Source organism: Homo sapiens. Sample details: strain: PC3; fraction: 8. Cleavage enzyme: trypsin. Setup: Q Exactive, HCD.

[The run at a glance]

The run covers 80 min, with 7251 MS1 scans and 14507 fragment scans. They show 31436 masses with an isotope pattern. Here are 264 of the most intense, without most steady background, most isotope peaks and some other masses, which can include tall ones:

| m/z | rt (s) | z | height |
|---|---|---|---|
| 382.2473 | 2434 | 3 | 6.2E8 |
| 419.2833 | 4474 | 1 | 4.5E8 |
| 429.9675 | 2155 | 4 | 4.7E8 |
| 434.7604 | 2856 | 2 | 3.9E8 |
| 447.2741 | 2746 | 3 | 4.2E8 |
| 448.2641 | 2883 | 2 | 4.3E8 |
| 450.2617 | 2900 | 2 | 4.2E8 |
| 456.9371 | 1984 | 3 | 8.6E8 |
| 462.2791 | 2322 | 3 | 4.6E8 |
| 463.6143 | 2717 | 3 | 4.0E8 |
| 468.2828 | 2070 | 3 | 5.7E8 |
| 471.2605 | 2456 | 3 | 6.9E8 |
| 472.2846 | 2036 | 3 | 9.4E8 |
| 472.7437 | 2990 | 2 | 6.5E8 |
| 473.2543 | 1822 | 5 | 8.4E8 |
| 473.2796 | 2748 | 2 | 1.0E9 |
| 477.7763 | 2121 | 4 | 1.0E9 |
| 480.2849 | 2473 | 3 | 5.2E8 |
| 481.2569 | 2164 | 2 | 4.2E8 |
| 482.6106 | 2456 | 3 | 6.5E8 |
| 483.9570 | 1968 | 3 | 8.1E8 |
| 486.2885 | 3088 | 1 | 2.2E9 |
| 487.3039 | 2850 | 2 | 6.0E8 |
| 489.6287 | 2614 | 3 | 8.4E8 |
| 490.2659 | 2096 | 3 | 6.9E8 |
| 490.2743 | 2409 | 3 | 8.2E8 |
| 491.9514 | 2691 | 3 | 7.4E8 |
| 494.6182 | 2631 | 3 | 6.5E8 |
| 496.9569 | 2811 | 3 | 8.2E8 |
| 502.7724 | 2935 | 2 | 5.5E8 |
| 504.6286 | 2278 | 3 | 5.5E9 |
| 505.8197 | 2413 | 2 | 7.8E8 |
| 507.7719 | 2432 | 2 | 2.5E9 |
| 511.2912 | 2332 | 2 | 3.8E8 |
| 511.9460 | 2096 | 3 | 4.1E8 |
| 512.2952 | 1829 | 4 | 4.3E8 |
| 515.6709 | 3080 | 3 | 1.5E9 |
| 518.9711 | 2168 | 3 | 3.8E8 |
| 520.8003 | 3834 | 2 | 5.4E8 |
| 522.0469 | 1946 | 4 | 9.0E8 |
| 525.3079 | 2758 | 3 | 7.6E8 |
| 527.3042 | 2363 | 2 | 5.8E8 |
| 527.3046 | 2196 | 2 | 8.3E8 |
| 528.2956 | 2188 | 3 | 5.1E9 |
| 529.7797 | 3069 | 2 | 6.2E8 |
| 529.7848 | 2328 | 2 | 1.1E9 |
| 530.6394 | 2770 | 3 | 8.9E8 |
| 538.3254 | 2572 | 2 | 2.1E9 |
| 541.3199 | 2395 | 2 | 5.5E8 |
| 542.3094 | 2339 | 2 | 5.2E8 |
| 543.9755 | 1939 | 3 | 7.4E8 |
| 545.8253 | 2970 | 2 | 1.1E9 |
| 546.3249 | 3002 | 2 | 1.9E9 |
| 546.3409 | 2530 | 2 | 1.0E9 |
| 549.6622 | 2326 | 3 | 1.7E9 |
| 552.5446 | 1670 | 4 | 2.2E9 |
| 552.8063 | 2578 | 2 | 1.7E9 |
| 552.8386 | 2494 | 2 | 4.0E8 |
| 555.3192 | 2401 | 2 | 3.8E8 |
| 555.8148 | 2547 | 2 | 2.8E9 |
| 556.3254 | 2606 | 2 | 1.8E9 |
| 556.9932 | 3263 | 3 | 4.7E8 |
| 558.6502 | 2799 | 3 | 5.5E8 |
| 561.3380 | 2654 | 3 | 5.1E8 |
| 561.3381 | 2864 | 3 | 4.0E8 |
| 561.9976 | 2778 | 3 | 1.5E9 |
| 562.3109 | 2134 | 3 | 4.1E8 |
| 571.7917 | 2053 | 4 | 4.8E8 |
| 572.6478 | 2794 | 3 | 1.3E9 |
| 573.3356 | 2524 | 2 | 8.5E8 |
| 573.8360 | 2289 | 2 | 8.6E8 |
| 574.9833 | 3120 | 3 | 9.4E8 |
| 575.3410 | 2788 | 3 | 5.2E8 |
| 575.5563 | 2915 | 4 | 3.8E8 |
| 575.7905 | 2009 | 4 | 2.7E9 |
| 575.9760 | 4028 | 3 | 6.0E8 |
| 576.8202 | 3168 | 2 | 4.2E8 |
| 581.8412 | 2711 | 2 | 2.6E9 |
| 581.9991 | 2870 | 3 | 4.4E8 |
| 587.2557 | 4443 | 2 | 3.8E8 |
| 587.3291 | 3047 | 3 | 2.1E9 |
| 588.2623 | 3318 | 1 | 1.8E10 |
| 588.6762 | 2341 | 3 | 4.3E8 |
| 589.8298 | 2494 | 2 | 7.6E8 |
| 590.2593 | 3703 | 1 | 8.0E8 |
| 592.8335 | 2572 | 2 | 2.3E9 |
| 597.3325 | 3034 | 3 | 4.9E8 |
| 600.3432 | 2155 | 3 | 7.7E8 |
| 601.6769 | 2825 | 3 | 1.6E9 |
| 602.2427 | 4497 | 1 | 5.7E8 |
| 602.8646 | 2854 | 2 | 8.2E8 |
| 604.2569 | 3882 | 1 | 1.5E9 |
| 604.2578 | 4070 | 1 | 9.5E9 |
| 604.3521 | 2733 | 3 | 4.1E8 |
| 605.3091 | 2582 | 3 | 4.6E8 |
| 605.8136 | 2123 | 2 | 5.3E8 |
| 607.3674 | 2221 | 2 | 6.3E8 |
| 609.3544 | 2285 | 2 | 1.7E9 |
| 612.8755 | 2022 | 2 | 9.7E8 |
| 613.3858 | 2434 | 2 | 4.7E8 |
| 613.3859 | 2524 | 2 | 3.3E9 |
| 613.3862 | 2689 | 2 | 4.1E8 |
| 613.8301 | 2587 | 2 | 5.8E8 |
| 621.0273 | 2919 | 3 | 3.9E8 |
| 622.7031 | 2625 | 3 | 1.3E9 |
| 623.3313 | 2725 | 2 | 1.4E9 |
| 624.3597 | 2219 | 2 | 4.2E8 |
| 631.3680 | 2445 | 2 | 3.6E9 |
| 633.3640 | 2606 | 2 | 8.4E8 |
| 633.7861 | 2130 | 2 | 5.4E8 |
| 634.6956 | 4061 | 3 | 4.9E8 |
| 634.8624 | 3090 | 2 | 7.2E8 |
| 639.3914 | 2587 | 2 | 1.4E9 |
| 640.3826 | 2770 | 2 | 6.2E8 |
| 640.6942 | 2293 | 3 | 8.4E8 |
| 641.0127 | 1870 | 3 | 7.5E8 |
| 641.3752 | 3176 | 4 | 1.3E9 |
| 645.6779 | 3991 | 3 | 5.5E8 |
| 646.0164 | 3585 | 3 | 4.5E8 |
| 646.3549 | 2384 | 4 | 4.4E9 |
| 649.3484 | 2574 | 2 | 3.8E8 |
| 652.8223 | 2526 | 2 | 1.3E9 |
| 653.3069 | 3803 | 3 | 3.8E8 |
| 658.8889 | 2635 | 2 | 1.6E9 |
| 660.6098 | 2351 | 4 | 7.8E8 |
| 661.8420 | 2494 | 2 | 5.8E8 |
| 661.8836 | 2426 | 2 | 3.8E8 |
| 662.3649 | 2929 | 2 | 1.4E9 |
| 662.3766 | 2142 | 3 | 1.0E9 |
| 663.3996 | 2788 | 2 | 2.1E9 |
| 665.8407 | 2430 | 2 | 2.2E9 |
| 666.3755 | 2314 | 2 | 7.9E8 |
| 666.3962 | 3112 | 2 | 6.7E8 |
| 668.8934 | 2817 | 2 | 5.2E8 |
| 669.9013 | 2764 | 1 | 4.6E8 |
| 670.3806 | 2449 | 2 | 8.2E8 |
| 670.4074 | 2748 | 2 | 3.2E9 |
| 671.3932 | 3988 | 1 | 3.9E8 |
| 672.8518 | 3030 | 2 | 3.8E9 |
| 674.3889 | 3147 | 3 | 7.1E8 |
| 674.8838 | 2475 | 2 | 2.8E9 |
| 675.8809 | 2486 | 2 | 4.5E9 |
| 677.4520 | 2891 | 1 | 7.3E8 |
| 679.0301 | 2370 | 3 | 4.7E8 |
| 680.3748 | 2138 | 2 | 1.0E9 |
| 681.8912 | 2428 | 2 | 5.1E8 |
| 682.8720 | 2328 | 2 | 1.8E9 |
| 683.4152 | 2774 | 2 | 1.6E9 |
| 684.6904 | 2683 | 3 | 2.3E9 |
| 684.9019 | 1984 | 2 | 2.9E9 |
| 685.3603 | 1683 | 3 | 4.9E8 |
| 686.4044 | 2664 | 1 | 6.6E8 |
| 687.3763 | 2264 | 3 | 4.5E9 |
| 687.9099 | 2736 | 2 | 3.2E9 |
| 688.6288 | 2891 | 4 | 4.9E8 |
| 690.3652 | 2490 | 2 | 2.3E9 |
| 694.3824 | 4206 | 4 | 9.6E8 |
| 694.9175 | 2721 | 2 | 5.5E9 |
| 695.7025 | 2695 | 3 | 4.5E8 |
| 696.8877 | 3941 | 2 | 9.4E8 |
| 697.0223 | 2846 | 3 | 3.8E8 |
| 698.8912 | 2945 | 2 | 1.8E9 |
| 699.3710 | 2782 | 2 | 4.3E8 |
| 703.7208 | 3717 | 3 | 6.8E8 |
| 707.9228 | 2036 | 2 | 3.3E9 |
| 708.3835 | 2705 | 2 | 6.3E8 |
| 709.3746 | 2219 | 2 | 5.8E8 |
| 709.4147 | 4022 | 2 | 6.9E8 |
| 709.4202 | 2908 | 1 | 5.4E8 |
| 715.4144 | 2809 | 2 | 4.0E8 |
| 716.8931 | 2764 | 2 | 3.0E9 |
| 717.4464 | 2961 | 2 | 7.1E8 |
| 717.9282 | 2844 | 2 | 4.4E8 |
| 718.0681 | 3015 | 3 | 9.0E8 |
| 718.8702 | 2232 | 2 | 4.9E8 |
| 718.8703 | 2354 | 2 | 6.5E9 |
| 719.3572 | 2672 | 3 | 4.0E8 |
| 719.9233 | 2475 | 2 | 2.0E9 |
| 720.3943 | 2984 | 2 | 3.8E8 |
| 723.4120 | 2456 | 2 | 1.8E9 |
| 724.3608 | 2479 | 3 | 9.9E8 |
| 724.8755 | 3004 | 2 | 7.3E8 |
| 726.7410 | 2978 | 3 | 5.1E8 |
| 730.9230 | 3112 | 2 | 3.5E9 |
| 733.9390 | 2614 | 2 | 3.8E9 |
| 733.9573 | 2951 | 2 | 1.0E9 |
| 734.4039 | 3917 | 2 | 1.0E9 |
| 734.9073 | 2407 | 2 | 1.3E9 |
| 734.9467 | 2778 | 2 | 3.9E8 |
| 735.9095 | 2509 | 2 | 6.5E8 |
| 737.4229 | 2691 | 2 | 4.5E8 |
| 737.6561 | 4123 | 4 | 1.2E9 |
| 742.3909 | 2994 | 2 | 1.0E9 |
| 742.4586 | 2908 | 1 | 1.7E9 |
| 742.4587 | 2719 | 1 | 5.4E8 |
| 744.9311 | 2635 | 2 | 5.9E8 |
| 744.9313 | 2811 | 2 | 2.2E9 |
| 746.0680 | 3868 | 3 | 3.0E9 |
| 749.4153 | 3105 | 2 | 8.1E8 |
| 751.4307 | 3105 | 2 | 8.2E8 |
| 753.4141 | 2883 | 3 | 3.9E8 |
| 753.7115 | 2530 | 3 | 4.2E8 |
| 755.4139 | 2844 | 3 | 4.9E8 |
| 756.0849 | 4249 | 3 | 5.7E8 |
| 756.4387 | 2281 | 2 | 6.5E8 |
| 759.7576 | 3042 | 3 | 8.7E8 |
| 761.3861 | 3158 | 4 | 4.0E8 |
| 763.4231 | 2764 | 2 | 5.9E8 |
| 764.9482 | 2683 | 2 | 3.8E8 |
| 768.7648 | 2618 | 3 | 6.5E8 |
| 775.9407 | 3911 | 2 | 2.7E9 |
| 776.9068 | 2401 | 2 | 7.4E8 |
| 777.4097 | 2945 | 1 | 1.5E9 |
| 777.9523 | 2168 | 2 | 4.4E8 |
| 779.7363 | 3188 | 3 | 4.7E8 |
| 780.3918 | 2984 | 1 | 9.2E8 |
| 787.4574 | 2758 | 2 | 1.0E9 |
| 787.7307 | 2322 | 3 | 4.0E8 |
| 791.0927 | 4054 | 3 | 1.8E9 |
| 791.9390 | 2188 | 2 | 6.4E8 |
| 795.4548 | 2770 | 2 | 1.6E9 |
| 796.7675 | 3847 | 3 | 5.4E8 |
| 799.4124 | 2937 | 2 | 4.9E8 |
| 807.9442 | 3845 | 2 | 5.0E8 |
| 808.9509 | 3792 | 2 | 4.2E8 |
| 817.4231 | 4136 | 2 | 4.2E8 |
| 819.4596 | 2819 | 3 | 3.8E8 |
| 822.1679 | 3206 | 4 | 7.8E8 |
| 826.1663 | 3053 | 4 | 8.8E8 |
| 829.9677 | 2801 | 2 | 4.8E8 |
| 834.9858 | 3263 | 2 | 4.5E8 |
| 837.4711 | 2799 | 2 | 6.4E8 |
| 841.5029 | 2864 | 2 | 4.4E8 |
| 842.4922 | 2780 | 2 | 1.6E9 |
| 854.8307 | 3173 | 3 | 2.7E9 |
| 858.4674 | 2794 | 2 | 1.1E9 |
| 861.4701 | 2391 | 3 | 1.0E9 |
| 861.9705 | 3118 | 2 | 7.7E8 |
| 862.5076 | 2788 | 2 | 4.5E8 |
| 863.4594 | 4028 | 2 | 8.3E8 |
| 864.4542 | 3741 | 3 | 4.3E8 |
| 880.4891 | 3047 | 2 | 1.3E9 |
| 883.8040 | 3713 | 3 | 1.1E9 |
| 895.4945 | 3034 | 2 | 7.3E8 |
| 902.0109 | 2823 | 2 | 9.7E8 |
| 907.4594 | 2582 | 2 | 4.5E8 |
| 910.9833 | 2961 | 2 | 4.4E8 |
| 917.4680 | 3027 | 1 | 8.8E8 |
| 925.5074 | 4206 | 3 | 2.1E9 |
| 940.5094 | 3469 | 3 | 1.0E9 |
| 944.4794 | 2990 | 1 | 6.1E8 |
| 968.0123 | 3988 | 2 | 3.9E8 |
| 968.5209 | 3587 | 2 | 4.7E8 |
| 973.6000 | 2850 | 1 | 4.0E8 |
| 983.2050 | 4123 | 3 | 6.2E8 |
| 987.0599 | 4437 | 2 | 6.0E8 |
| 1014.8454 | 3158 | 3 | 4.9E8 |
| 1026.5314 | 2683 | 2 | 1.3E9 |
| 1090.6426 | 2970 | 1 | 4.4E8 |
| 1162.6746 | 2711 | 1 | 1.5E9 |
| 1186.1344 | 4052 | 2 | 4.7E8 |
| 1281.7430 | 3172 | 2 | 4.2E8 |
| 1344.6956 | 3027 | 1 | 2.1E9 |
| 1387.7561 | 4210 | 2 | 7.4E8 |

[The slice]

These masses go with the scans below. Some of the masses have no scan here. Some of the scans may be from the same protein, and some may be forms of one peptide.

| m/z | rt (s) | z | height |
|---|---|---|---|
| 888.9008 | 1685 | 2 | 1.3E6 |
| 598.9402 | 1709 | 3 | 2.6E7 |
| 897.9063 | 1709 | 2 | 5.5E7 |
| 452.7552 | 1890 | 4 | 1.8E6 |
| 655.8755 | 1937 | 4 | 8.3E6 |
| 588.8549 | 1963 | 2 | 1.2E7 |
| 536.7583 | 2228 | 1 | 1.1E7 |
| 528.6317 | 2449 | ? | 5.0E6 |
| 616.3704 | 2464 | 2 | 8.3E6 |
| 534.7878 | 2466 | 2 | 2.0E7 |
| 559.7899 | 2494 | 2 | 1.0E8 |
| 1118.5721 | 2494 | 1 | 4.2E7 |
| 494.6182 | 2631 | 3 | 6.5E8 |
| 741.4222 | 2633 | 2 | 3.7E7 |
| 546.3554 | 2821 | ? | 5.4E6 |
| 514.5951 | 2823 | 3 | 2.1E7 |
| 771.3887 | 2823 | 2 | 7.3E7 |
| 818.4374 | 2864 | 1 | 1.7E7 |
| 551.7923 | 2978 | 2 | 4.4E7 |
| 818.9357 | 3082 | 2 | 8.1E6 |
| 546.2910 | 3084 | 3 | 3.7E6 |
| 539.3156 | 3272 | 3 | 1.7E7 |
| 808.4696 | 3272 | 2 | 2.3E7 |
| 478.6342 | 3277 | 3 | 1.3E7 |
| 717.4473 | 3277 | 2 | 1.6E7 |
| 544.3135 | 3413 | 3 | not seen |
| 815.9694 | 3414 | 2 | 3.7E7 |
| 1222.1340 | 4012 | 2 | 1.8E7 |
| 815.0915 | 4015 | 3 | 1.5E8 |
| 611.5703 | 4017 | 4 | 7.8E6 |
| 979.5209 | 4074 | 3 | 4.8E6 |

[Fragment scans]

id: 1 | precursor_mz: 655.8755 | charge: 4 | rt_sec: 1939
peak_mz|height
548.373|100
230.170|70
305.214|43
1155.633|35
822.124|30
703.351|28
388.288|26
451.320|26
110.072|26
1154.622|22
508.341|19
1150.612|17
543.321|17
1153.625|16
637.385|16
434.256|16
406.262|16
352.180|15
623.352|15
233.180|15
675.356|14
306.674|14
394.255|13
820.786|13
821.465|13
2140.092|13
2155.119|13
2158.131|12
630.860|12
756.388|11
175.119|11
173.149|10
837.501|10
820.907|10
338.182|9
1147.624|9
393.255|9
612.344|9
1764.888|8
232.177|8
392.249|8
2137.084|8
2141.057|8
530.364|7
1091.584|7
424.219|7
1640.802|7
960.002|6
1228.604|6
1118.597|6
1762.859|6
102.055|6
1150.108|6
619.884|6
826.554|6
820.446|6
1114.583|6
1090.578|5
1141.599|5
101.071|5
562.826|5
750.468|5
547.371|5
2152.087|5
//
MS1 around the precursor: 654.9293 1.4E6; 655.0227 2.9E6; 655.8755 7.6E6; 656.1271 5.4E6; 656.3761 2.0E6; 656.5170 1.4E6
Fragment assignments: 102.055: E immonium; 305.214: intact tag; 406.262: a1; 434.256: b1; 451.320: y1; 530.364: y2-H2O; 548.373: y2; 562.826: b4²⁺; 619.884: y5²⁺; 756.388: b7²⁺; 820.907: b8²⁺; 1640.802: b8
Likeliest peptide: [+304.2071]-EK[+304.2071]EEEEEEK[+304.2071]PK[+304.2071], high
Protein: Caldesmon (CALD1, Q05682)

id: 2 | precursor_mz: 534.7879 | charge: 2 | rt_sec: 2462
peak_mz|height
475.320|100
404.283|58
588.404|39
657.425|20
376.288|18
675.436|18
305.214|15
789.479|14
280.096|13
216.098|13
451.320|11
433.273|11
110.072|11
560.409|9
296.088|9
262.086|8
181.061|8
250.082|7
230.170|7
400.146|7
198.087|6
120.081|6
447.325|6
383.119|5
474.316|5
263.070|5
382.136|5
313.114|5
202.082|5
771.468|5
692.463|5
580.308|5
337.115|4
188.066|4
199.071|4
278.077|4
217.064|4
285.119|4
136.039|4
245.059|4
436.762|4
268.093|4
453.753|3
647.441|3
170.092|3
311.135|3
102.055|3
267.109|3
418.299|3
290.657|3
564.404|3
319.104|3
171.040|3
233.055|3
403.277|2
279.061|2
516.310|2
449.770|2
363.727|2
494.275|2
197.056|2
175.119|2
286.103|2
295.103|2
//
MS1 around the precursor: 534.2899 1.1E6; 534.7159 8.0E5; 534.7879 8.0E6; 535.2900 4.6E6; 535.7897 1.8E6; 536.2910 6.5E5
Fragment assignments: 202.082: int. SN; 216.098: y2-CH4SO; 262.086: y2-H2O; 263.070: y2-NH3; 280.096: y2; 305.214: intact tag; 376.288: a1; 404.283: b1; 447.325: a2; 475.320: b2; 560.409: a3; 588.404: b3; 647.441: a4; 657.425: b4-H2O; 675.436: b4; 771.468: b5-H2O; 789.479: b5
Likeliest peptide: [+304.2071]-VALSNM[+15.9949]N, fairly high
Protein: Puromycin-sensitive aminopeptidase (NPEPPS, P55786) (or a close relative)

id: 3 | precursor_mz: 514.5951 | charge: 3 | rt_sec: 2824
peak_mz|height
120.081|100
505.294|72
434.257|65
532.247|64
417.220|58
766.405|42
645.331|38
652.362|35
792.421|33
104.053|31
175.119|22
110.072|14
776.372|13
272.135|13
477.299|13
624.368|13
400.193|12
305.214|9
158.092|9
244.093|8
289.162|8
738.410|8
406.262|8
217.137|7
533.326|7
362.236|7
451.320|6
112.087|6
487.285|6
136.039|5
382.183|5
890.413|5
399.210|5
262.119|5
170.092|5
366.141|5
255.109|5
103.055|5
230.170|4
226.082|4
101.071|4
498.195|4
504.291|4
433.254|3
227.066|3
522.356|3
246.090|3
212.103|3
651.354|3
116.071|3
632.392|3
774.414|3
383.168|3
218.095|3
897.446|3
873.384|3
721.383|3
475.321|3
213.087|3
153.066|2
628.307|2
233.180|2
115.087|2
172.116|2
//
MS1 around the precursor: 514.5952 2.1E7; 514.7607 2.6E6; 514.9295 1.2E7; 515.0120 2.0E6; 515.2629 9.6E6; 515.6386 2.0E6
Fragment assignments: 101.071: Q immonium; 104.053: M immonium; 112.087: R-NH3 immonium; 120.081: F immonium; 158.092: y1-NH3; 175.119: y1; 218.095: int. NM-CO; 244.093: int. DQ; 246.090: int. NM; 262.119: int. FN; 272.135: y2-NH3; 289.162: y2; 305.214: intact tag; 399.210: y3-H2O; 400.193: y3-NH3; 406.262: a1; 417.220: y3; 434.257: b1; 477.299: a2; 487.285: b2-H2O; 505.294: b2; 532.247: y4; 624.368: a3; 628.307: y5-NH3; 645.331: y5; 652.362: b3; 738.410: a4; 766.405: b4; 776.372: y6; 873.384: y7-NH3; 890.413: y7; 897.446: b5
Likeliest peptide: [+304.2071]-EAFNMIDQNR, high
Protein: Myosin regulatory light polypeptide 9 (MYL9, P24844) (or a close relative)

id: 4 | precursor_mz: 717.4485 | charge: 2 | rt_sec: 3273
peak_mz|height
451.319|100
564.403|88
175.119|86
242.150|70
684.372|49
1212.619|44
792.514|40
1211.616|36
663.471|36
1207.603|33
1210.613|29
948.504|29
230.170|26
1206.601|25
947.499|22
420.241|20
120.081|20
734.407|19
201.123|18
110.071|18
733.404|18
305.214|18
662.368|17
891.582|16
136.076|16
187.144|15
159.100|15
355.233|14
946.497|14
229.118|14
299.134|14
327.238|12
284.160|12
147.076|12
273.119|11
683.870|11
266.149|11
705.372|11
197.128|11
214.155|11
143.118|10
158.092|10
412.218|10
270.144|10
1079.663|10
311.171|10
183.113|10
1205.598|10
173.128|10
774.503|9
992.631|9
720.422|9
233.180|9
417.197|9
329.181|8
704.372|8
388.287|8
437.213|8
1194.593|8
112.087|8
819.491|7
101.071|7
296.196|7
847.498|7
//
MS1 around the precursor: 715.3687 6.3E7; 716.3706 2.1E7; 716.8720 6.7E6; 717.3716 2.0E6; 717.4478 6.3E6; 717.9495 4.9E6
Fragment assignments: 101.071: a2; 214.155: a3; 242.150: b3; 305.214: intact tag; 327.238: a4; 355.233: b4; 417.197: int. STVE; 451.319: y1; 564.403: y2; 663.471: y3; 774.503: y4-H2O; 792.514: y4; 891.582: y5; 992.631: y6; 1079.663: y7
Likeliest peptide: AGIISTVEVLK[+304.2071], high
Protein: Puromycin-sensitive aminopeptidase (NPEPPS, P55786)

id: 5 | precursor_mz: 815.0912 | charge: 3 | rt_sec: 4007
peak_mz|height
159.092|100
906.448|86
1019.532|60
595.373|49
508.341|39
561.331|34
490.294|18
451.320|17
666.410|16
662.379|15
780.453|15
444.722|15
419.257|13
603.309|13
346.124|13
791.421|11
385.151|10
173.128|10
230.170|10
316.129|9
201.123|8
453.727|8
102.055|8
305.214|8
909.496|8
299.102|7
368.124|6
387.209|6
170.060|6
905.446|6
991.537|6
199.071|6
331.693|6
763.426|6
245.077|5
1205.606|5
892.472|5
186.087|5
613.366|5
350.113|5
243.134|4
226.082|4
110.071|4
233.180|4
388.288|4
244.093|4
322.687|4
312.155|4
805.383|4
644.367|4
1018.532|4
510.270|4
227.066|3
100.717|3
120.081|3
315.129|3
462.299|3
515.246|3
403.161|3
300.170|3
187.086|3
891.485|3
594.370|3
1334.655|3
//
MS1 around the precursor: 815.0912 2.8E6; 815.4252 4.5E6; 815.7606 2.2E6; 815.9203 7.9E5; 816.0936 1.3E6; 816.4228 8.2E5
Fragment assignments: 102.055: E immonium; 159.092: W immonium; 173.128: int. SL-CO; 186.087: int. NA; 201.123: int. SL; 226.082: int. EN-H2O; 227.066: int. ED-H2O; 243.134: int. LE; 244.093: int. EN; 245.077: int. ED; 300.170: int. LW; 305.214: intact tag; 315.129: int. ENA; 316.129: int. WE; 346.124: int. TED; 385.151: int. WES-H2O; 403.161: int. WES; 419.257: b1; 451.320: y1; 462.299: a2; 490.294: b2; 508.341: y2; 561.331: b3; 595.373: y3; 644.367: b4-H2O; 662.379: b4; 666.410: y4; 763.426: y5-NH3; 780.453: y5; 791.421: b5; 891.485: y6-H2O; 892.472: y6-NH3; 906.448: b6; 909.496: y6; 991.537: a7; 1019.532: b7; 1205.606: b8; 1334.655: b9
Likeliest peptide: [+304.2071]-NAATEDLWESLENASGK[+304.2071], high
Protein: Puromycin-sensitive aminopeptidase (NPEPPS, P55786)

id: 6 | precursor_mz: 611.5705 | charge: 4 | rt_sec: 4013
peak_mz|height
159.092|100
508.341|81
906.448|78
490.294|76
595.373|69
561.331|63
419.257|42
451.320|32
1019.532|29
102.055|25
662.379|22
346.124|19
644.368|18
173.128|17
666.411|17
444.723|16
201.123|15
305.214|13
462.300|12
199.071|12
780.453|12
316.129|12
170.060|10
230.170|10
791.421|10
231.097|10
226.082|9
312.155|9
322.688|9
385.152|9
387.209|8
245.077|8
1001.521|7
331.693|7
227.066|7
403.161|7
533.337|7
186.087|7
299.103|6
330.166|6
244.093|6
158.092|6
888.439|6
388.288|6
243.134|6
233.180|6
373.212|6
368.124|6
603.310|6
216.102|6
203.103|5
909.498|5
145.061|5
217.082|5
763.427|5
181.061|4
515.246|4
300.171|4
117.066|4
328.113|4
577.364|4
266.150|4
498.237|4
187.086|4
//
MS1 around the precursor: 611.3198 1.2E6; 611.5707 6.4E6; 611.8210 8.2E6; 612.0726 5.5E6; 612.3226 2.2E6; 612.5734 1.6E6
The same neutral mass as scan 5, in a different charge state and at about the same time. The peaks in common include scan 5's b6, b7, y1, y2, y3, y4, y5 and y6.
Fragment assignments: 102.055: E immonium; 117.066: int. SG-CO; 145.061: int. SG; 158.092: int. NA-CO; 159.092: W immonium; 173.128: int. SL-CO; 186.087: int. NA; 199.071: int. ES-H2O; 201.123: int. SL; 203.103: int. TE-CO; 217.082: int. ES; 226.082: int. EN-H2O; 227.066: int. ED-H2O; 231.097: int. TE; 243.134: int. LE; 244.093: int. EN; 245.077: int. ED; 300.171: int. LW; 305.214: intact tag; 312.155: int. ESL-H2O; 316.129: int. WE; 328.113: int. TED-H2O; 330.166: int. ESL; 346.124: int. TED; 385.152: int. WES-H2O; 403.161: int. WES; 419.257: b1; 451.320: y1; 462.300: a2; 490.294: b2; 508.341: y2; 533.337: a3; 561.331: b3; 577.364: y3-H2O; 595.373: y3; 644.368: b4-H2O; 662.379: b4; 666.411: y4; 763.427: y5-NH3; 780.453: y5; 791.421: b5; 888.439: b6-H2O; 906.448: b6; 909.498: y6; 1001.521: b7-H2O; 1019.532: b7
Likeliest peptide: [+304.2071]-NAATEDLWESLENASGK[+304.2071], high
Protein: Puromycin-sensitive aminopeptidase (NPEPPS, P55786)

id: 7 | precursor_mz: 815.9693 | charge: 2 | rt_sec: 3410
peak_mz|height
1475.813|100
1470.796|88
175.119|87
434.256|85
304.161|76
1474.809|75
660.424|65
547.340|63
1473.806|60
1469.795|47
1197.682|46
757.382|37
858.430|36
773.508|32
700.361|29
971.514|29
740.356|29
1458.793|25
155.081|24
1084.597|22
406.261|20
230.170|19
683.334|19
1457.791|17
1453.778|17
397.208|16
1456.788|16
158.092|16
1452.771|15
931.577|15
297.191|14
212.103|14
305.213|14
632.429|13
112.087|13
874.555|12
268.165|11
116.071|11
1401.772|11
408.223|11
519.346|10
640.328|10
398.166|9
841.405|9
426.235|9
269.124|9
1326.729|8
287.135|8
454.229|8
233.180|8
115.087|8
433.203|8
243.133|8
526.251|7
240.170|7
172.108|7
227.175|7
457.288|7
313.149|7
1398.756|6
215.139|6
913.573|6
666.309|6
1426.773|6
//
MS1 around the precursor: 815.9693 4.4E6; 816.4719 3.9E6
Fragment assignments: 112.087: R-NH3 immonium; 155.081: int. GP; 158.092: y1-NH3; 175.119: y1; 212.103: int. GPG; 215.139: int. LT; 227.175: int. LL; 243.133: int. LE; 268.165: int. PGL; 287.135: y2-NH3; 304.161: y2; 305.213: intact tag; 313.149: int. TGPG; 397.208: int. PGLE; 406.261: a1; 433.203: y3; 434.256: b1; 519.346: a2; 526.251: int. PGLEE; 547.340: b2; 632.429: a3; 660.424: b3; 683.334: y6-NH3; 700.361: y6; 740.356: y7-NH3; 757.382: y7; 773.508: b4; 841.405: y8-NH3; 858.430: y8; 874.555: b5; 913.573: b6-H2O; 931.577: b6; 971.514: y9; 1084.597: y10; 1197.682: y11
Likeliest peptide: [+304.2071]-ELLLTGPGLEER, high
Protein: Leucine-rich repeat-containing protein 47 (LRRC47, Q8N1G4)

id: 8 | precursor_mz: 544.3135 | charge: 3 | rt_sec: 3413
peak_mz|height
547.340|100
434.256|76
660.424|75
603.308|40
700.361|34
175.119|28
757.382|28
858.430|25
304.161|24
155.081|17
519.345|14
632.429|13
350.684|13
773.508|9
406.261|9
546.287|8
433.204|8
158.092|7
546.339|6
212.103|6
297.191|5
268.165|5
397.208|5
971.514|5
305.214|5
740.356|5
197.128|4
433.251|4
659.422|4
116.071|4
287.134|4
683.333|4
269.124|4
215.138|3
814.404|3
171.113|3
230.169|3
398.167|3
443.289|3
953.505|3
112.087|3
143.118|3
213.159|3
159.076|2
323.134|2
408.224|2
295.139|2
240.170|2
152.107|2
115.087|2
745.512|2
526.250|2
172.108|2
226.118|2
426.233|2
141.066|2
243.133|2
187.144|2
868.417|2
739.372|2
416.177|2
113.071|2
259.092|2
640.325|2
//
Same neutral mass as scan 7, in a different charge state and at about the same time. Recurring here: that scan's b4, y1, y2, y3, y6, y7, y8 and y9.
Fragment assignments: 112.087: R-NH3 immonium; 141.066: int. TG-H2O; 143.118: int. GL-CO; 155.081: int. GP; 158.092: y1-NH3; 159.076: int. TG; 171.113: int. GL; 175.119: y1; 187.144: int. LT-CO; 197.128: int. LT-H2O; 212.103: int. GPG; 215.138: int. LT; 243.133: int. LE; 259.092: int. EE; 268.165: int. PGL; 287.134: y2-NH3; 304.161: y2; 305.214: intact tag; 350.684: y6²⁺; 397.208: int. PGLE; 406.261: a1; 416.177: y3-NH3; 433.204: y3; 434.256: b1; 519.345: a2; 526.250: int. PGLEE; 546.287: y4; 547.340: b2; 603.308: y5; 632.429: a3; 660.424: b3; 683.333: y6-NH3; 700.361: y6; 739.372: y7-H2O; 740.356: y7-NH3; 745.512: a4; 757.382: y7; 773.508: b4; 858.430: y8; 953.505: y9-H2O; 971.514: y9
Likeliest peptide: [+304.2071]-ELLLTGPGLEER, high
Protein: Leucine-rich repeat-containing protein 47 (LRRC47, Q8N1G4)

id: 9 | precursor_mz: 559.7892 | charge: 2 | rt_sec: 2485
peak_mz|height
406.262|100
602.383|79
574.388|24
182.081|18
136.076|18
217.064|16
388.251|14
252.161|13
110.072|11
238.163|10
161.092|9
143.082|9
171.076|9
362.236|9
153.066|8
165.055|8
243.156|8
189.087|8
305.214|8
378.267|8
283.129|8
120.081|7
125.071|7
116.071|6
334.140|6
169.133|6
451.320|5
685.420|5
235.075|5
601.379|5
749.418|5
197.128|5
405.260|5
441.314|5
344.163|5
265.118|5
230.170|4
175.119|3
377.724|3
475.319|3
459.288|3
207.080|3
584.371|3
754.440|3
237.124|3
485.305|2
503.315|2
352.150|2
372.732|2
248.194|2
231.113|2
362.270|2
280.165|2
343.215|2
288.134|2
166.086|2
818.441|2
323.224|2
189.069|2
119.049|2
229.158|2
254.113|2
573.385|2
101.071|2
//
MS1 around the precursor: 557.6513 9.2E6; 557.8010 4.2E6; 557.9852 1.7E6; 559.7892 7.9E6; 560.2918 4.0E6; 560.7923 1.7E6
Fragment assignments: 136.076: Y immonium; 161.092: int. ST-CO; 169.133: int. PV-CO; 171.076: int. ST-H2O; 182.081: y1; 189.087: int. ST; 197.128: int. PV; 207.080: int. M[+15.9949]S-CO; 217.064: int. M[+15.9949]S-H2O; 235.075: int. M[+15.9949]S; 265.118: y2-H2O; 283.129: y2; 305.214: intact tag; 344.163: int. PVM[+15.9949]; 352.150: y3-H2O; 378.267: a1; 406.262: b1; 475.319: a2; 485.305: b2-H2O; 503.315: b2; 574.388: a3; 584.371: b3-H2O; 602.383: b3; 685.420: b4-CH4SO; 749.418: b4; 818.441: b5-H2O
Likeliest peptide: [+304.2071]-TPVM[+15.9949]STY, high
Protein: Puromycin-sensitive aminopeptidase (NPEPPS, P55786)

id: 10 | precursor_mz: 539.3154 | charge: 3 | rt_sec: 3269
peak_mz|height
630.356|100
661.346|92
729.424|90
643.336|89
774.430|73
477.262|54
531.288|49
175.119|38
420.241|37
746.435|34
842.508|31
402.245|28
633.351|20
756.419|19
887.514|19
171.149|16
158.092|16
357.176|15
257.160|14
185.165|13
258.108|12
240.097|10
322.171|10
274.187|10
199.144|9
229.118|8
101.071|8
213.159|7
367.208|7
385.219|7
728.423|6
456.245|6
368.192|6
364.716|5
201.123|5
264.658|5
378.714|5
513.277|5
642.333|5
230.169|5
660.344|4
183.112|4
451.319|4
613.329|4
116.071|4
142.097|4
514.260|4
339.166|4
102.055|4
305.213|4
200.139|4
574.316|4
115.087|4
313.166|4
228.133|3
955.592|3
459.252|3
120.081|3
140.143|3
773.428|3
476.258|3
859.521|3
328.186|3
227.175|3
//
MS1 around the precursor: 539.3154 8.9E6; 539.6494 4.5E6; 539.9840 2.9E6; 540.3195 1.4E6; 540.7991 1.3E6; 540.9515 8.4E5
Fragment assignments: 101.071: Q immonium; 102.055: E immonium; 158.092: y1-NH3; 171.149: int. VV-CO; 175.119: y1; 183.112: int. SL-H2O; 185.165: int. LV-CO; 199.144: int. VV; 200.139: int. QV-CO; 201.123: int. SL; 213.159: int. LV; 227.175: int. LL; 228.133: int. QV; 229.118: int. VE; 240.097: int. EQ-H2O; 257.160: y2-NH3; 258.108: int. EQ; 274.187: y2; 305.213: intact tag; 328.186: int. VVE; 339.166: int. VEQ-H2O; 357.176: int. VEQ; 385.219: y3-NH3; 402.245: y3; 420.241: b1; 456.245: int. VVEQ; 459.252: b2-H2O; 477.262: b2; 513.277: y4-H2O; 514.260: y4-NH3; 531.288: y4; 574.316: b3; 613.329: y5-NH3; 630.356: y5; 633.351: a4; 643.336: b4-H2O; 661.346: b4; 729.424: y6; 746.435: a5; 756.419: b5-H2O; 774.430: b5; 842.508: y7; 859.521: a6; 887.514: b6; 955.592: y8
Likeliest peptide: [+304.2071]-DGPSLLVVEQVR, high
Protein: Leucine-rich repeat-containing protein 47 (LRRC47, Q8N1G4)

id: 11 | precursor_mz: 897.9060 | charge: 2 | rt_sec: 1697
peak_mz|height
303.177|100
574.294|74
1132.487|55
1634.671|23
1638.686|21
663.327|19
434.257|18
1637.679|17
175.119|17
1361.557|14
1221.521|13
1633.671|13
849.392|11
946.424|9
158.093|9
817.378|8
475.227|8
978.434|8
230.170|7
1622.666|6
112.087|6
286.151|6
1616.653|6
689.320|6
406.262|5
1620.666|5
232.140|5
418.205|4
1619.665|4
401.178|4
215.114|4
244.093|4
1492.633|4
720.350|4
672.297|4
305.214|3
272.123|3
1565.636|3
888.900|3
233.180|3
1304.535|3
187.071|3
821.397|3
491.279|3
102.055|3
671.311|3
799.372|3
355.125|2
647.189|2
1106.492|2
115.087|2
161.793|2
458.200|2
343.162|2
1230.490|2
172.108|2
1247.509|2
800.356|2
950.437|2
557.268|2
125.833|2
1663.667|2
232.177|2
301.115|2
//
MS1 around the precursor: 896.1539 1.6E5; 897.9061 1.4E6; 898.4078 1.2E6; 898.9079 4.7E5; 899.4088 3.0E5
Fragment assignments: 102.055: E immonium; 112.087: R-NH3 immonium; 158.093: y1-NH3; 175.119: y1; 187.071: int. GE; 215.114: y2-NH3; 232.140: y2; 244.093: int. QD; 272.123: int. DVG; 286.151: y3-NH3; 301.115: int. GDAG; 303.177: y3; 305.214: intact tag; 343.162: int. QDV; 401.178: y4-NH3; 406.262: a1; 418.205: y4; 434.257: b1; 458.200: y5-NH3; 475.227: y5; 491.279: b2; 557.268: y6-NH3; 574.294: y6; 663.327: b4; 671.311: y7-H2O; 672.297: y7-NH3; 689.320: y7; 720.350: b5; 799.372: y8-H2O; 800.356: y8-NH3; 817.378: y8; 821.397: a6; 849.392: b6; 888.900: parent-H2O²⁺; 946.424: y9; 950.437: a7; 978.434: b7; 1106.492: b8; 1132.487: y11; 1221.521: b9; 1230.490: y12-NH3; 1247.509: y12; 1304.535: y13; 1361.557: y14; 1492.633: b12
Likeliest peptide: [+304.2071]-EGGDGEEQDVGDAGR, high
Protein: Leucine-rich repeat-containing protein 47 (LRRC47, Q8N1G4)

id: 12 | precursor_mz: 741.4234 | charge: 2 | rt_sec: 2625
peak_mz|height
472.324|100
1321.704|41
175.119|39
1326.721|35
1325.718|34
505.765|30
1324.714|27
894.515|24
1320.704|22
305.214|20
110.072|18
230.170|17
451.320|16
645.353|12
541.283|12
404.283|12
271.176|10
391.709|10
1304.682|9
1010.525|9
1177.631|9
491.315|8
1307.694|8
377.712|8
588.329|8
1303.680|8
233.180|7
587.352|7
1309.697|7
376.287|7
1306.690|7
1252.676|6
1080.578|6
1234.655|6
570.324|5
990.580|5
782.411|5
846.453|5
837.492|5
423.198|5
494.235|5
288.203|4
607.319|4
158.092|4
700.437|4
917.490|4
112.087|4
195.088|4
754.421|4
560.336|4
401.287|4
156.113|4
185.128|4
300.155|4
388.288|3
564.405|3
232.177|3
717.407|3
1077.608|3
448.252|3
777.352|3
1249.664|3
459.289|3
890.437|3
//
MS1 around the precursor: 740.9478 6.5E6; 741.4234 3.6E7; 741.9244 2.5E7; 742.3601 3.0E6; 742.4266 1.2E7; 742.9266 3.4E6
Fragment assignments: 110.072: H immonium; 112.087: R-NH3 immonium; 158.092: y1-NH3; 175.119: y1; 185.128: int. AL; 195.088: int. GH; 271.176: y2-NH3; 288.203: y2; 300.155: int. LDA; 305.214: intact tag; 391.709: b5²⁺; 401.287: y3; 423.198: int. GHLD; 448.252: b6²⁺; 459.289: b2; 472.324: y4; 505.765: b7²⁺; 541.283: b8²⁺; 560.336: a3; 570.324: b3-H2O; 587.352: y5; 588.329: b3; 645.353: b4; 700.437: y6; 754.421: a5; 782.411: b5; 837.492: y7; 894.515: y8; 1010.525: b7; 1080.578: y10
Likeliest peptide: [+304.2071]-PGEGHLDALLR, high
Protein: Puromycin-sensitive aminopeptidase (NPEPPS, P55786)

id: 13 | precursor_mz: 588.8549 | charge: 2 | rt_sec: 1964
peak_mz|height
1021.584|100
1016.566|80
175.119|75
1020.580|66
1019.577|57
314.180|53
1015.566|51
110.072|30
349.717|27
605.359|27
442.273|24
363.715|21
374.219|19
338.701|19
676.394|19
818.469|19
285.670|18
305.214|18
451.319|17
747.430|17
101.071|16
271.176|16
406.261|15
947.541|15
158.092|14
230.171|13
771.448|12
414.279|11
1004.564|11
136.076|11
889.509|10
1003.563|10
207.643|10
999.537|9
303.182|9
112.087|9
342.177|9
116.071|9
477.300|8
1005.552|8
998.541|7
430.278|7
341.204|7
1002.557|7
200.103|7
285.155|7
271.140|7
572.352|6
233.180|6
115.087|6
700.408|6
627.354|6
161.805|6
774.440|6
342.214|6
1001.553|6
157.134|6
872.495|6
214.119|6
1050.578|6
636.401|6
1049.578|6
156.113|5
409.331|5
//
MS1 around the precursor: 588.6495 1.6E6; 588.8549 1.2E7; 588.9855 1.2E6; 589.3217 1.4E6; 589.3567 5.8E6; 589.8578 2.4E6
Fragment assignments: 101.071: Q immonium; 112.087: R-NH3 immonium; 158.092: y1-NH3; 175.119: y1; 214.119: int. AAA; 271.140: int. AQA; 271.176: y2-NH3; 285.155: int. AAAA; 305.214: intact tag; 342.177: int. AQAA; 342.214: y3-NH3; 406.261: b1; 430.278: y4; 477.300: b2; 572.352: y6; 605.359: b3; 676.394: b4; 700.408: y7; 747.430: b5; 771.448: y8; 818.469: b6; 889.509: b7
Likeliest peptide: [+304.2071]-TAQAAAALR, high
Protein: Galactokinase (GALK1, P51570)

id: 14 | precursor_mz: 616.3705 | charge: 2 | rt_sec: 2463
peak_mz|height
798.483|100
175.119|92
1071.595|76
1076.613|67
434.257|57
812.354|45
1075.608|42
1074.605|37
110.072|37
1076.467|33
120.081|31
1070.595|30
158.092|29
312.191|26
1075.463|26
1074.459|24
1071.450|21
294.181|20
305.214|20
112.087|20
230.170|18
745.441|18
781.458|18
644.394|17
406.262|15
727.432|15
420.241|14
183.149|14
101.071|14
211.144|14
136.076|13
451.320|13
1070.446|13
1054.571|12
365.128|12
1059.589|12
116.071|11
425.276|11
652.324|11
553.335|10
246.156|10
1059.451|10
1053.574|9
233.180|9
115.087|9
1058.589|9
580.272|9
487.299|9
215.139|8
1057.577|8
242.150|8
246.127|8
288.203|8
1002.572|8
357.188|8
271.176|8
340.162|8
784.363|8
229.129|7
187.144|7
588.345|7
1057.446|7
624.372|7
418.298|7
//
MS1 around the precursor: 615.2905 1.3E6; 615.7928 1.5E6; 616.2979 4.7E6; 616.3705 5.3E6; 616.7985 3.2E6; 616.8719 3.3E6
Fragment assignments: 101.071: Q immonium; 112.087: R-NH3 immonium; 158.092: y1-NH3; 175.119: y1; 229.129: y2-NH3; 246.156: y2; 294.181: int. PLT-H2O; 305.214: intact tag; 312.191: int. PLT; 357.188: y3-NH3; 406.262: a1; 425.276: int. PLTL; 434.257: b1; 487.299: y4; 553.335: int. PLTLQ; 588.345: y5; 624.372: int. PLTLQA; 644.394: b3; 727.432: b4-H2O; 745.441: b4; 781.458: y7-NH3; 798.483: y7
Likeliest peptide: [+304.2071]-EPLTLQAR, high
Protein: UL16-binding protein 1 (ULBP1, Q9BZM6) (or a close relative)

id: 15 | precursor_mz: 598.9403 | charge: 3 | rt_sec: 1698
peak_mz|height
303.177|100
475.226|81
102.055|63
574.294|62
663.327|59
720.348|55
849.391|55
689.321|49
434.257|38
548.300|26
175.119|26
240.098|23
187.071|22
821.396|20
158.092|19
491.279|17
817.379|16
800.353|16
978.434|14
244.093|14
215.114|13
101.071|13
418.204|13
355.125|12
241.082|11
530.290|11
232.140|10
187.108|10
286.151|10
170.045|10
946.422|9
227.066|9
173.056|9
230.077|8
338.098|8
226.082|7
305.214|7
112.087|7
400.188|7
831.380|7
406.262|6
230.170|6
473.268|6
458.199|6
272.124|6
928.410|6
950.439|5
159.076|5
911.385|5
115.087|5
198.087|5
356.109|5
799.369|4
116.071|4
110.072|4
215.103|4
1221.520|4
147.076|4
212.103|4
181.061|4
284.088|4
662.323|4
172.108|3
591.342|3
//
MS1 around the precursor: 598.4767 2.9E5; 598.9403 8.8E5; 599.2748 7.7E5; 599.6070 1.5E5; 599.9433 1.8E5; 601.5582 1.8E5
Same neutral mass as scan 11, at another charge and at about the same time. The peaks in common include that scan's y2, y3, y4, y5, y6, y7, y8 and y9.
Fragment assignments: 101.071: Q immonium; 102.055: E immonium; 112.087: R-NH3 immonium; 158.092: y1-NH3; 159.076: int. GE-CO; 173.056: int. GD; 175.119: y1; 187.071: int. GE; 187.108: int. DV-CO; 215.103: int. DV; 215.114: y2-NH3; 230.077: int. GGD; 232.140: y2; 244.093: int. QD; 272.124: int. DVG; 286.151: y3-NH3; 303.177: y3; 305.214: intact tag; 406.262: a1; 418.204: y4; 434.257: b1; 458.199: y5-NH3; 473.268: b2-H2O; 475.226: y5; 491.279: b2; 530.290: b3-H2O; 548.300: b3; 574.294: y6; 663.327: b4; 689.321: y7; 720.348: b5; 799.369: y8-H2O; 800.353: y8-NH3; 817.379: y8; 821.396: a6; 831.380: b6-H2O; 849.391: b6; 928.410: y9-H2O; 946.422: y9; 950.439: a7; 978.434: b7; 1221.520: b9
Likeliest peptide: [+304.2071]-EGGDGEEQDVGDAGR, high
Protein: Leucine-rich repeat-containing protein 47 (LRRC47, Q8N1G4)

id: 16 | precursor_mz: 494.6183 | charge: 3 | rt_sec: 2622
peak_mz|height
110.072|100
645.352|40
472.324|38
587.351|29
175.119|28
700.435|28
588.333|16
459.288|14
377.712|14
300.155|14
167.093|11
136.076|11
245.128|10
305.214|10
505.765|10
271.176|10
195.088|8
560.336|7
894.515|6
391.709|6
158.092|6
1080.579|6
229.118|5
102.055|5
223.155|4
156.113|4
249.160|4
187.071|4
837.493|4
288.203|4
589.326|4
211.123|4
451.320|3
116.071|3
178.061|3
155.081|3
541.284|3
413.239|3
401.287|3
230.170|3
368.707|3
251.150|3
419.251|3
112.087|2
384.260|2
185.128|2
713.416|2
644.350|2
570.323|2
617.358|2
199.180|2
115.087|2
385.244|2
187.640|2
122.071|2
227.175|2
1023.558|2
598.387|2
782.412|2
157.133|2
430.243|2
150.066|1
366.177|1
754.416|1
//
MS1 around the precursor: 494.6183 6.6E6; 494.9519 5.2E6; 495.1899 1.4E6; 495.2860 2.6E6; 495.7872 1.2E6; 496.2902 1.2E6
The same neutral mass as scan 12, at another charge and at about the same time. Recurring here: that scan's y2, y3, y4, y5, y6, y7, y8 and y10.
Fragment assignments: 102.055: E immonium; 110.072: H immonium; 112.087: R-NH3 immonium; 157.133: int. AL-CO; 158.092: y1-NH3; 167.093: int. GH-CO; 175.119: y1; 185.128: int. AL; 187.071: int. GE; 195.088: int. GH; 199.180: int. LL-CO; 223.155: int. HL-CO; 227.175: int. LL; 229.118: int. LD; 251.150: int. HL; 271.176: y2-NH3; 288.203: y2; 300.155: int. LDA; 305.214: intact tag; 366.177: int. HLD; 384.260: y3-NH3; 391.709: b5²⁺; 401.287: y3; 413.239: int. LDAL; 419.251: y7²⁺; 459.288: b2; 472.324: y4; 505.765: b7²⁺; 541.284: b8²⁺; 560.336: a3; 570.323: b3-H2O; 587.351: y5; 588.333: b3; 617.358: a4; 645.352: b4; 700.435: y6; 754.416: a5; 782.412: b5; 837.493: y7; 894.515: y8; 1023.558: y9; 1080.579: y10
Likeliest peptide: [+304.2071]-PGEGHLDALLR, high
Protein: Puromycin-sensitive aminopeptidase (NPEPPS, P55786)

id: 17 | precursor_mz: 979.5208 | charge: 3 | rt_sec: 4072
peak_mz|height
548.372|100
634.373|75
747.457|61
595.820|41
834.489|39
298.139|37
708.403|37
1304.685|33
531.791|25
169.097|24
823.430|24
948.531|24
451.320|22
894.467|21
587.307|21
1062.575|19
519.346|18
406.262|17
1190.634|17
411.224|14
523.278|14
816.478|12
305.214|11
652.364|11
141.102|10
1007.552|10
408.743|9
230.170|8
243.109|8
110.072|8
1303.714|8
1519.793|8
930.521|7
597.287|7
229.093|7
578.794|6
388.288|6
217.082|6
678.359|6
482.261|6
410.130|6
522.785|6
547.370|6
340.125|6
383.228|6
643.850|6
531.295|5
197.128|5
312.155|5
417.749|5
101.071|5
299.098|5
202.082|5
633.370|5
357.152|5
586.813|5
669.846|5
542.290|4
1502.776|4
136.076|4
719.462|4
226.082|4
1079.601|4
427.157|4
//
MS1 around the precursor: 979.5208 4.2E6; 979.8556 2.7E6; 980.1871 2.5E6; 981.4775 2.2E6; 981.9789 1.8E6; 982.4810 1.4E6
Fragment assignments: 101.071: Q immonium; 141.102: int. PA-CO; 169.097: int. PA; 202.082: int. SN; 217.082: int. SE; 229.093: int. NN; 243.109: int. NQ; 298.139: int. PAE; 305.214: intact tag; 357.152: int. NNQ; 406.262: b1; 411.224: int. EIPA; 451.320: y1; 482.261: int. PAELA; 519.346: b2; 548.372: y2; 597.287: int. PAELAD; 634.373: b3; 708.403: y3; 719.462: a4; 747.457: b4; 816.478: b5-H2O; 823.430: y4; 834.489: b5; 894.467: y5; 930.521: b6-H2O; 948.531: b6; 1007.552: y6; 1062.575: b7; 1190.634: b8; 1303.714: b9; 1304.685: y9; 1502.776: b11-NH3; 1519.793: b11
Likeliest peptide: [+304.2071]-TLDLSNNQLSEIPAELADC[+57.0215]PK[+304.2071], high
Protein: Leucine-rich repeat-containing protein 47 (LRRC47, Q8N1G4)

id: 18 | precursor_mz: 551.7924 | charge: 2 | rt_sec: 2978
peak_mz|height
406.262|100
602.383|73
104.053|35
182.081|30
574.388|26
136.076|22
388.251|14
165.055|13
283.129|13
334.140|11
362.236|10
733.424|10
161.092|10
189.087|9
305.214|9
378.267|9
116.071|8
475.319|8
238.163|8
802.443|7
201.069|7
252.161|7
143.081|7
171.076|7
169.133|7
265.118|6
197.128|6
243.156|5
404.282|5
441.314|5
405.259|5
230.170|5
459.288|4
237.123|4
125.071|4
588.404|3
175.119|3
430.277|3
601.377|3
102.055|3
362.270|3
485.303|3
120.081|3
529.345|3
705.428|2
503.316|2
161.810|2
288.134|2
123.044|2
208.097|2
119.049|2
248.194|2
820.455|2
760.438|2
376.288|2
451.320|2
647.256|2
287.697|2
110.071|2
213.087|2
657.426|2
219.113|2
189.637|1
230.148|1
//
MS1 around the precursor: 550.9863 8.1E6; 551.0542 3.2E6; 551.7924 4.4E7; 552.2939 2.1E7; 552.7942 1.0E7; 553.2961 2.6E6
Compared with scan 9, this peptide measures about 15.99 Da lighter. The peaks in common include that scan's b1, b2, b3, y1 and y2. Moved by the same mass: scan 9's b4 to 733.424.
Fragment assignments: 104.053: M immonium; 136.076: Y immonium; 161.092: int. ST-CO; 169.133: int. PV-CO; 171.076: int. ST-H2O; 182.081: y1; 189.087: int. ST; 197.128: int. PV; 265.118: y2-H2O; 283.129: y2; 305.214: intact tag; 378.267: a1; 406.262: b1; 475.319: a2; 485.303: b2-H2O; 503.316: b2; 574.388: a3; 602.383: b3; 705.428: a4; 733.424: b4; 802.443: b5-H2O; 820.455: b5
Likeliest peptide: [+304.2071]-TPVMSTY, high
Protein: Puromycin-sensitive aminopeptidase (NPEPPS, P55786)

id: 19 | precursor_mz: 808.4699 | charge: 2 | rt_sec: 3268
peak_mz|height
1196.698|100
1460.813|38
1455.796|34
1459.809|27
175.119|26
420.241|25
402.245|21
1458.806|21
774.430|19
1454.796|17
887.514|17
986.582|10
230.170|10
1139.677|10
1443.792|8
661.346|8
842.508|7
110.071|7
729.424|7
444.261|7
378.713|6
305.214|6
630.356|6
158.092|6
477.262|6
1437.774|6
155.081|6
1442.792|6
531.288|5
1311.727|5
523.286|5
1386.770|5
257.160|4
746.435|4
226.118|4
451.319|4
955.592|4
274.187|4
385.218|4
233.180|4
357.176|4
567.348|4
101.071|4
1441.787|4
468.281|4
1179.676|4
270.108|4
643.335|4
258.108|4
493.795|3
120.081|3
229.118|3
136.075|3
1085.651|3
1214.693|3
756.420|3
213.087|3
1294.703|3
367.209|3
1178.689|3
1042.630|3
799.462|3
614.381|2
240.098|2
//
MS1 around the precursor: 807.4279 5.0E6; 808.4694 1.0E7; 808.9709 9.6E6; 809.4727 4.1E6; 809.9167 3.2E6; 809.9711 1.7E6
The same neutral mass as scan 10, in a different charge state and at about the same time. Recurring here: scan 10's y1, y2, y3, y4, y5, y6, y7 and y8.
Fragment assignments: 101.071: Q immonium; 155.081: int. GP; 158.092: y1-NH3; 175.119: y1; 229.118: int. VE; 240.098: int. EQ-H2O; 257.160: y2-NH3; 258.108: int. EQ; 274.187: y2; 305.214: intact tag; 357.176: int. VEQ; 385.218: y3-NH3; 402.245: y3; 420.241: b1; 477.262: b2; 531.288: y4; 630.356: y5; 643.335: b4-H2O; 661.346: b4; 729.424: y6; 746.435: a5; 756.420: b5-H2O; 774.430: b5; 799.462: parent-H2O²⁺; 842.508: y7; 887.514: b6; 955.592: y8; 986.582: b7; 1042.630: y9; 1085.651: b8; 1139.677: y10; 1178.689: y11-H2O; 1179.676: y11-NH3; 1196.698: y11; 1214.693: b9
Likeliest peptide: [+304.2071]-DGPSLLVVEQVR, high
Protein: Leucine-rich repeat-containing protein 47 (LRRC47, Q8N1G4)

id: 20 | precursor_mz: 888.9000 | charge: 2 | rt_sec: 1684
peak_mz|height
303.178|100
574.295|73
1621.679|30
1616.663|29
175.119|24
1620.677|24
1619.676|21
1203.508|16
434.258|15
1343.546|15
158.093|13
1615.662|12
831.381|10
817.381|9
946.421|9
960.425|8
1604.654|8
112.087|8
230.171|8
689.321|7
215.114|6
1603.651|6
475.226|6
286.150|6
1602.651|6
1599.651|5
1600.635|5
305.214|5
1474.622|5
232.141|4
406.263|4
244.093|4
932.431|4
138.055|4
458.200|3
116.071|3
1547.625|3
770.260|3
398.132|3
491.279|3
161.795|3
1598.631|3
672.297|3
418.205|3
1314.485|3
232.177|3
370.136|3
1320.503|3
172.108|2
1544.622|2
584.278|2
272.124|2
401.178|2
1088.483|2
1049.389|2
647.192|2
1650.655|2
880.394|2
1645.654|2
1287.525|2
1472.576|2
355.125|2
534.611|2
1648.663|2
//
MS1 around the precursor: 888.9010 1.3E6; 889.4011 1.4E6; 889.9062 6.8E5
Relative to scan 11, this peptide measures about 18.01 Da lighter. Shared peaks include that scan's y2, y3, y4, y5, y6, y7, y8 and y9. Shifted by that mass: that scan's b6 to 831.381, b7 to 960.425, b8 to 1088.483, b9 to 1203.508, b12 to 1474.622.
Fragment assignments: 112.087: R-NH3 immonium; 158.093: y1-NH3; 175.119: y1; 215.114: y2-NH3; 232.141: y2; 244.093: int. QD; 272.124: int. DVG; 286.150: y3-NH3; 303.178: y3; 305.214: intact tag; 401.178: y4-NH3; 406.263: a1; 418.205: y4; 434.258: b1; 458.200: y5-NH3; 475.226: y5; 491.279: b2; 574.295: y6; 672.297: y7-NH3; 689.321: y7; 817.381: y8; 831.381: b6; 880.394: parent-NH3²⁺; 932.431: a7; 946.421: y9; 960.425: b7; 1088.483: b8; 1203.508: b9; 1343.546: y14; 1474.622: b12
Likeliest peptide: [+304.2071]-EGGD[-18.0106]GEEQDVGDAGR, medium; or [+304.2071]-EGGDGE[-18.0106]EQDVGDAGR, very low
The fragments leave the site open.
Protein: Leucine-rich repeat-containing protein 47 (LRRC47, Q8N1G4)

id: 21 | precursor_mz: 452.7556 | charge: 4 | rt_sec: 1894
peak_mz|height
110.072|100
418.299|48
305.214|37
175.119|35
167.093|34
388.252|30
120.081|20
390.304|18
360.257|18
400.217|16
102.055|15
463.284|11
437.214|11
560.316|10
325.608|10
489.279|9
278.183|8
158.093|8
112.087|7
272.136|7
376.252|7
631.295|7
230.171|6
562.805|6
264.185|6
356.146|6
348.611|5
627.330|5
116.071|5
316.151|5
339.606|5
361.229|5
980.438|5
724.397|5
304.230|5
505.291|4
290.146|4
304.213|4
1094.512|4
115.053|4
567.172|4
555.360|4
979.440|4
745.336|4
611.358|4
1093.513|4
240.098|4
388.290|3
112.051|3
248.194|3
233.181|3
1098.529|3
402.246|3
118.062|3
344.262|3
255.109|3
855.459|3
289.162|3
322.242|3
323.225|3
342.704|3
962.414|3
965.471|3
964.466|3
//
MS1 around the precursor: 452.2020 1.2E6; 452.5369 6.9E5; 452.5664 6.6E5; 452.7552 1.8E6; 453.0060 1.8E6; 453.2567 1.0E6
Fragment assignments: 102.055: E immonium; 110.072: H immonium; 112.087: R-NH3 immonium; 158.093: y1-NH3; 175.119: y1; 278.183: b2²⁺; 304.213: y2²⁺; 305.214: intact tag; 342.704: b3²⁺; 390.304: a1; 400.217: b4²⁺; 418.299: b1; 505.291: y5²⁺; 555.360: b2; 562.805: y6²⁺; 627.330: y7²⁺
Likeliest peptide: [+304.2071]-LHEDLC[+57.0215]EK[+304.2071]R, high
Protein: Leucine-rich repeat-containing protein 47 (LRRC47, Q8N1G4)

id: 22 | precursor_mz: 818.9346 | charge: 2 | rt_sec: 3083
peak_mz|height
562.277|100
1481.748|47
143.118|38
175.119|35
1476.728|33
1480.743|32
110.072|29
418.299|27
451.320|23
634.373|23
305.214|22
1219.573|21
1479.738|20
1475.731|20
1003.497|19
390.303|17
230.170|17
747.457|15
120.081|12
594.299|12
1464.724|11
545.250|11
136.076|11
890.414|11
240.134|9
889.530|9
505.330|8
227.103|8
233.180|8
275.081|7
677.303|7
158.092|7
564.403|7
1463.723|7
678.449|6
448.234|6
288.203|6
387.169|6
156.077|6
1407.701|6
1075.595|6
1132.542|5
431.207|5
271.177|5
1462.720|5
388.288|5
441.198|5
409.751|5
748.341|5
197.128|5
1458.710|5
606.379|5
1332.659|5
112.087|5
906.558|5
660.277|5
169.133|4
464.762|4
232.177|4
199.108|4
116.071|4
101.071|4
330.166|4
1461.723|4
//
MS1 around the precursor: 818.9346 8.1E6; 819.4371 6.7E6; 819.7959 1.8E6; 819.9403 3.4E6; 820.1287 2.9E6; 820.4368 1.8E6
Fragment assignments: 112.087: R-NH3 immonium; 158.092: y1-NH3; 175.119: y1; 271.177: y2-NH3; 275.081: int. NC[+57.0215]; 288.203: y2; 305.214: intact tag; 330.166: int. SEL; 390.303: a1; 418.299: b1; 431.207: y3-NH3; 448.234: y3; 505.330: b2; 545.250: y4-NH3; 562.277: y4; 606.379: a3; 634.373: b3; 660.277: y5-NH3; 677.303: y5; 747.457: b4; 748.341: y6; 889.530: b6; 890.414: y8; 1003.497: y9; 1075.595: b8; 1132.542: y10; 1219.573: y11
Likeliest peptide: [+304.2071]-LSELAAADNC[+57.0215]LR, high
Protein: Leucine-rich repeat-containing protein 47 (LRRC47, Q8N1G4)

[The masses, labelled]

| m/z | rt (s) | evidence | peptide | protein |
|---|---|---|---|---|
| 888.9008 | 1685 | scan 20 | [+304.2071]-EGGD[-18.0106]GEEQDVGDAGR (site uncertain) | LRRC47 |
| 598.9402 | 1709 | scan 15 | [+304.2071]-EGGDGEEQDVGDAGR | LRRC47 |
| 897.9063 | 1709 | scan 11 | [+304.2071]-EGGDGEEQDVGDAGR | LRRC47 |
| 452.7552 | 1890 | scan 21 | [+304.2071]-LHEDLC[+57.0215]EK[+304.2071]R | LRRC47 |
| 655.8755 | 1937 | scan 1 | [+304.2071]-EK[+304.2071]EEEEEEK[+304.2071]PK[+304.2071] | CALD1 |
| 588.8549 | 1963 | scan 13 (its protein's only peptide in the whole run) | [+304.2071]-TAQAAAALR | GALK1 (rests on one peptide) |
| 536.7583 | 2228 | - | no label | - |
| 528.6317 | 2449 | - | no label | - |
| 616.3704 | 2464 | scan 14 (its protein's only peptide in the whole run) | [+304.2071]-EPLTLQAR | ULBP1 (or a close relative) (rests on one peptide) |
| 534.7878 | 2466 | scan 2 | [+304.2071]-VALSNM[+15.9949]N | NPEPPS (or a close relative) |
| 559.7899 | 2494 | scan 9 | [+304.2071]-TPVM[+15.9949]STY | NPEPPS |
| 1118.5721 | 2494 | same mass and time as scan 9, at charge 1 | [+304.2071]-TPVM[+15.9949]STY | NPEPPS |
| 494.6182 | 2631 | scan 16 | [+304.2071]-PGEGHLDALLR | NPEPPS |
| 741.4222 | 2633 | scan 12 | [+304.2071]-PGEGHLDALLR | NPEPPS |
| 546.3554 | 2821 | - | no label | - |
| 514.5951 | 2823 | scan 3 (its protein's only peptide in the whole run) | [+304.2071]-EAFNMIDQNR | MYL9 (or a close relative) (rests on one peptide) |
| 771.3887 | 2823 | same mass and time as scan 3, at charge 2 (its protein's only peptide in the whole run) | [+304.2071]-EAFNMIDQNR | MYL9 (or a close relative) (rests on one peptide) |
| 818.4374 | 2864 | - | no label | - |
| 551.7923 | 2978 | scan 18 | [+304.2071]-TPVMSTY | NPEPPS |
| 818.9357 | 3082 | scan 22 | [+304.2071]-LSELAAADNC[+57.0215]LR | LRRC47 |
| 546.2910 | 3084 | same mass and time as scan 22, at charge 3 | [+304.2071]-LSELAAADNC[+57.0215]LR | LRRC47 |
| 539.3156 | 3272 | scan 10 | [+304.2071]-DGPSLLVVEQVR | LRRC47 |
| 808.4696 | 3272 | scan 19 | [+304.2071]-DGPSLLVVEQVR | LRRC47 |
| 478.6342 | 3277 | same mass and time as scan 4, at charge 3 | AGIISTVEVLK[+304.2071] | NPEPPS |
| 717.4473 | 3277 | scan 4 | AGIISTVEVLK[+304.2071] | NPEPPS |
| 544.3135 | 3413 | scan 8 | [+304.2071]-ELLLTGPGLEER | LRRC47 |
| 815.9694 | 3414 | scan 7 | [+304.2071]-ELLLTGPGLEER | LRRC47 |
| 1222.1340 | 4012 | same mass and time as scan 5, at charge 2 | [+304.2071]-NAATEDLWESLENASGK[+304.2071] | NPEPPS |
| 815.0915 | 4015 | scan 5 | [+304.2071]-NAATEDLWESLENASGK[+304.2071] | NPEPPS |
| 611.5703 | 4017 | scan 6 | [+304.2071]-NAATEDLWESLENASGK[+304.2071] | NPEPPS |
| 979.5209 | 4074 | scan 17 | [+304.2071]-TLDLSNNQLSEIPAELADC[+57.0215]PK[+304.2071] | LRRC47 |

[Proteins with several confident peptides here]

- Scans 2, 4, 5, 6, 9, 12, 16 and 18: 5 peptides of Puromycin-sensitive aminopeptidase (NPEPPS, P55786). These scans cover residues 211-217, 238-244, 472-488, 628-638 and 696-706 of its 919 residues. 1 of the peptides could also come from a close relative.
- Scans 7, 8, 10, 11, 15, 17, 19, 20, 21 and 22: 6 peptides of Leucine-rich repeat-containing protein 47 (LRRC47, Q8N1G4). These scans cover residues 23-34, 181-192, 206-226, 292-306, 362-370 and 543-554 of its 583 residues.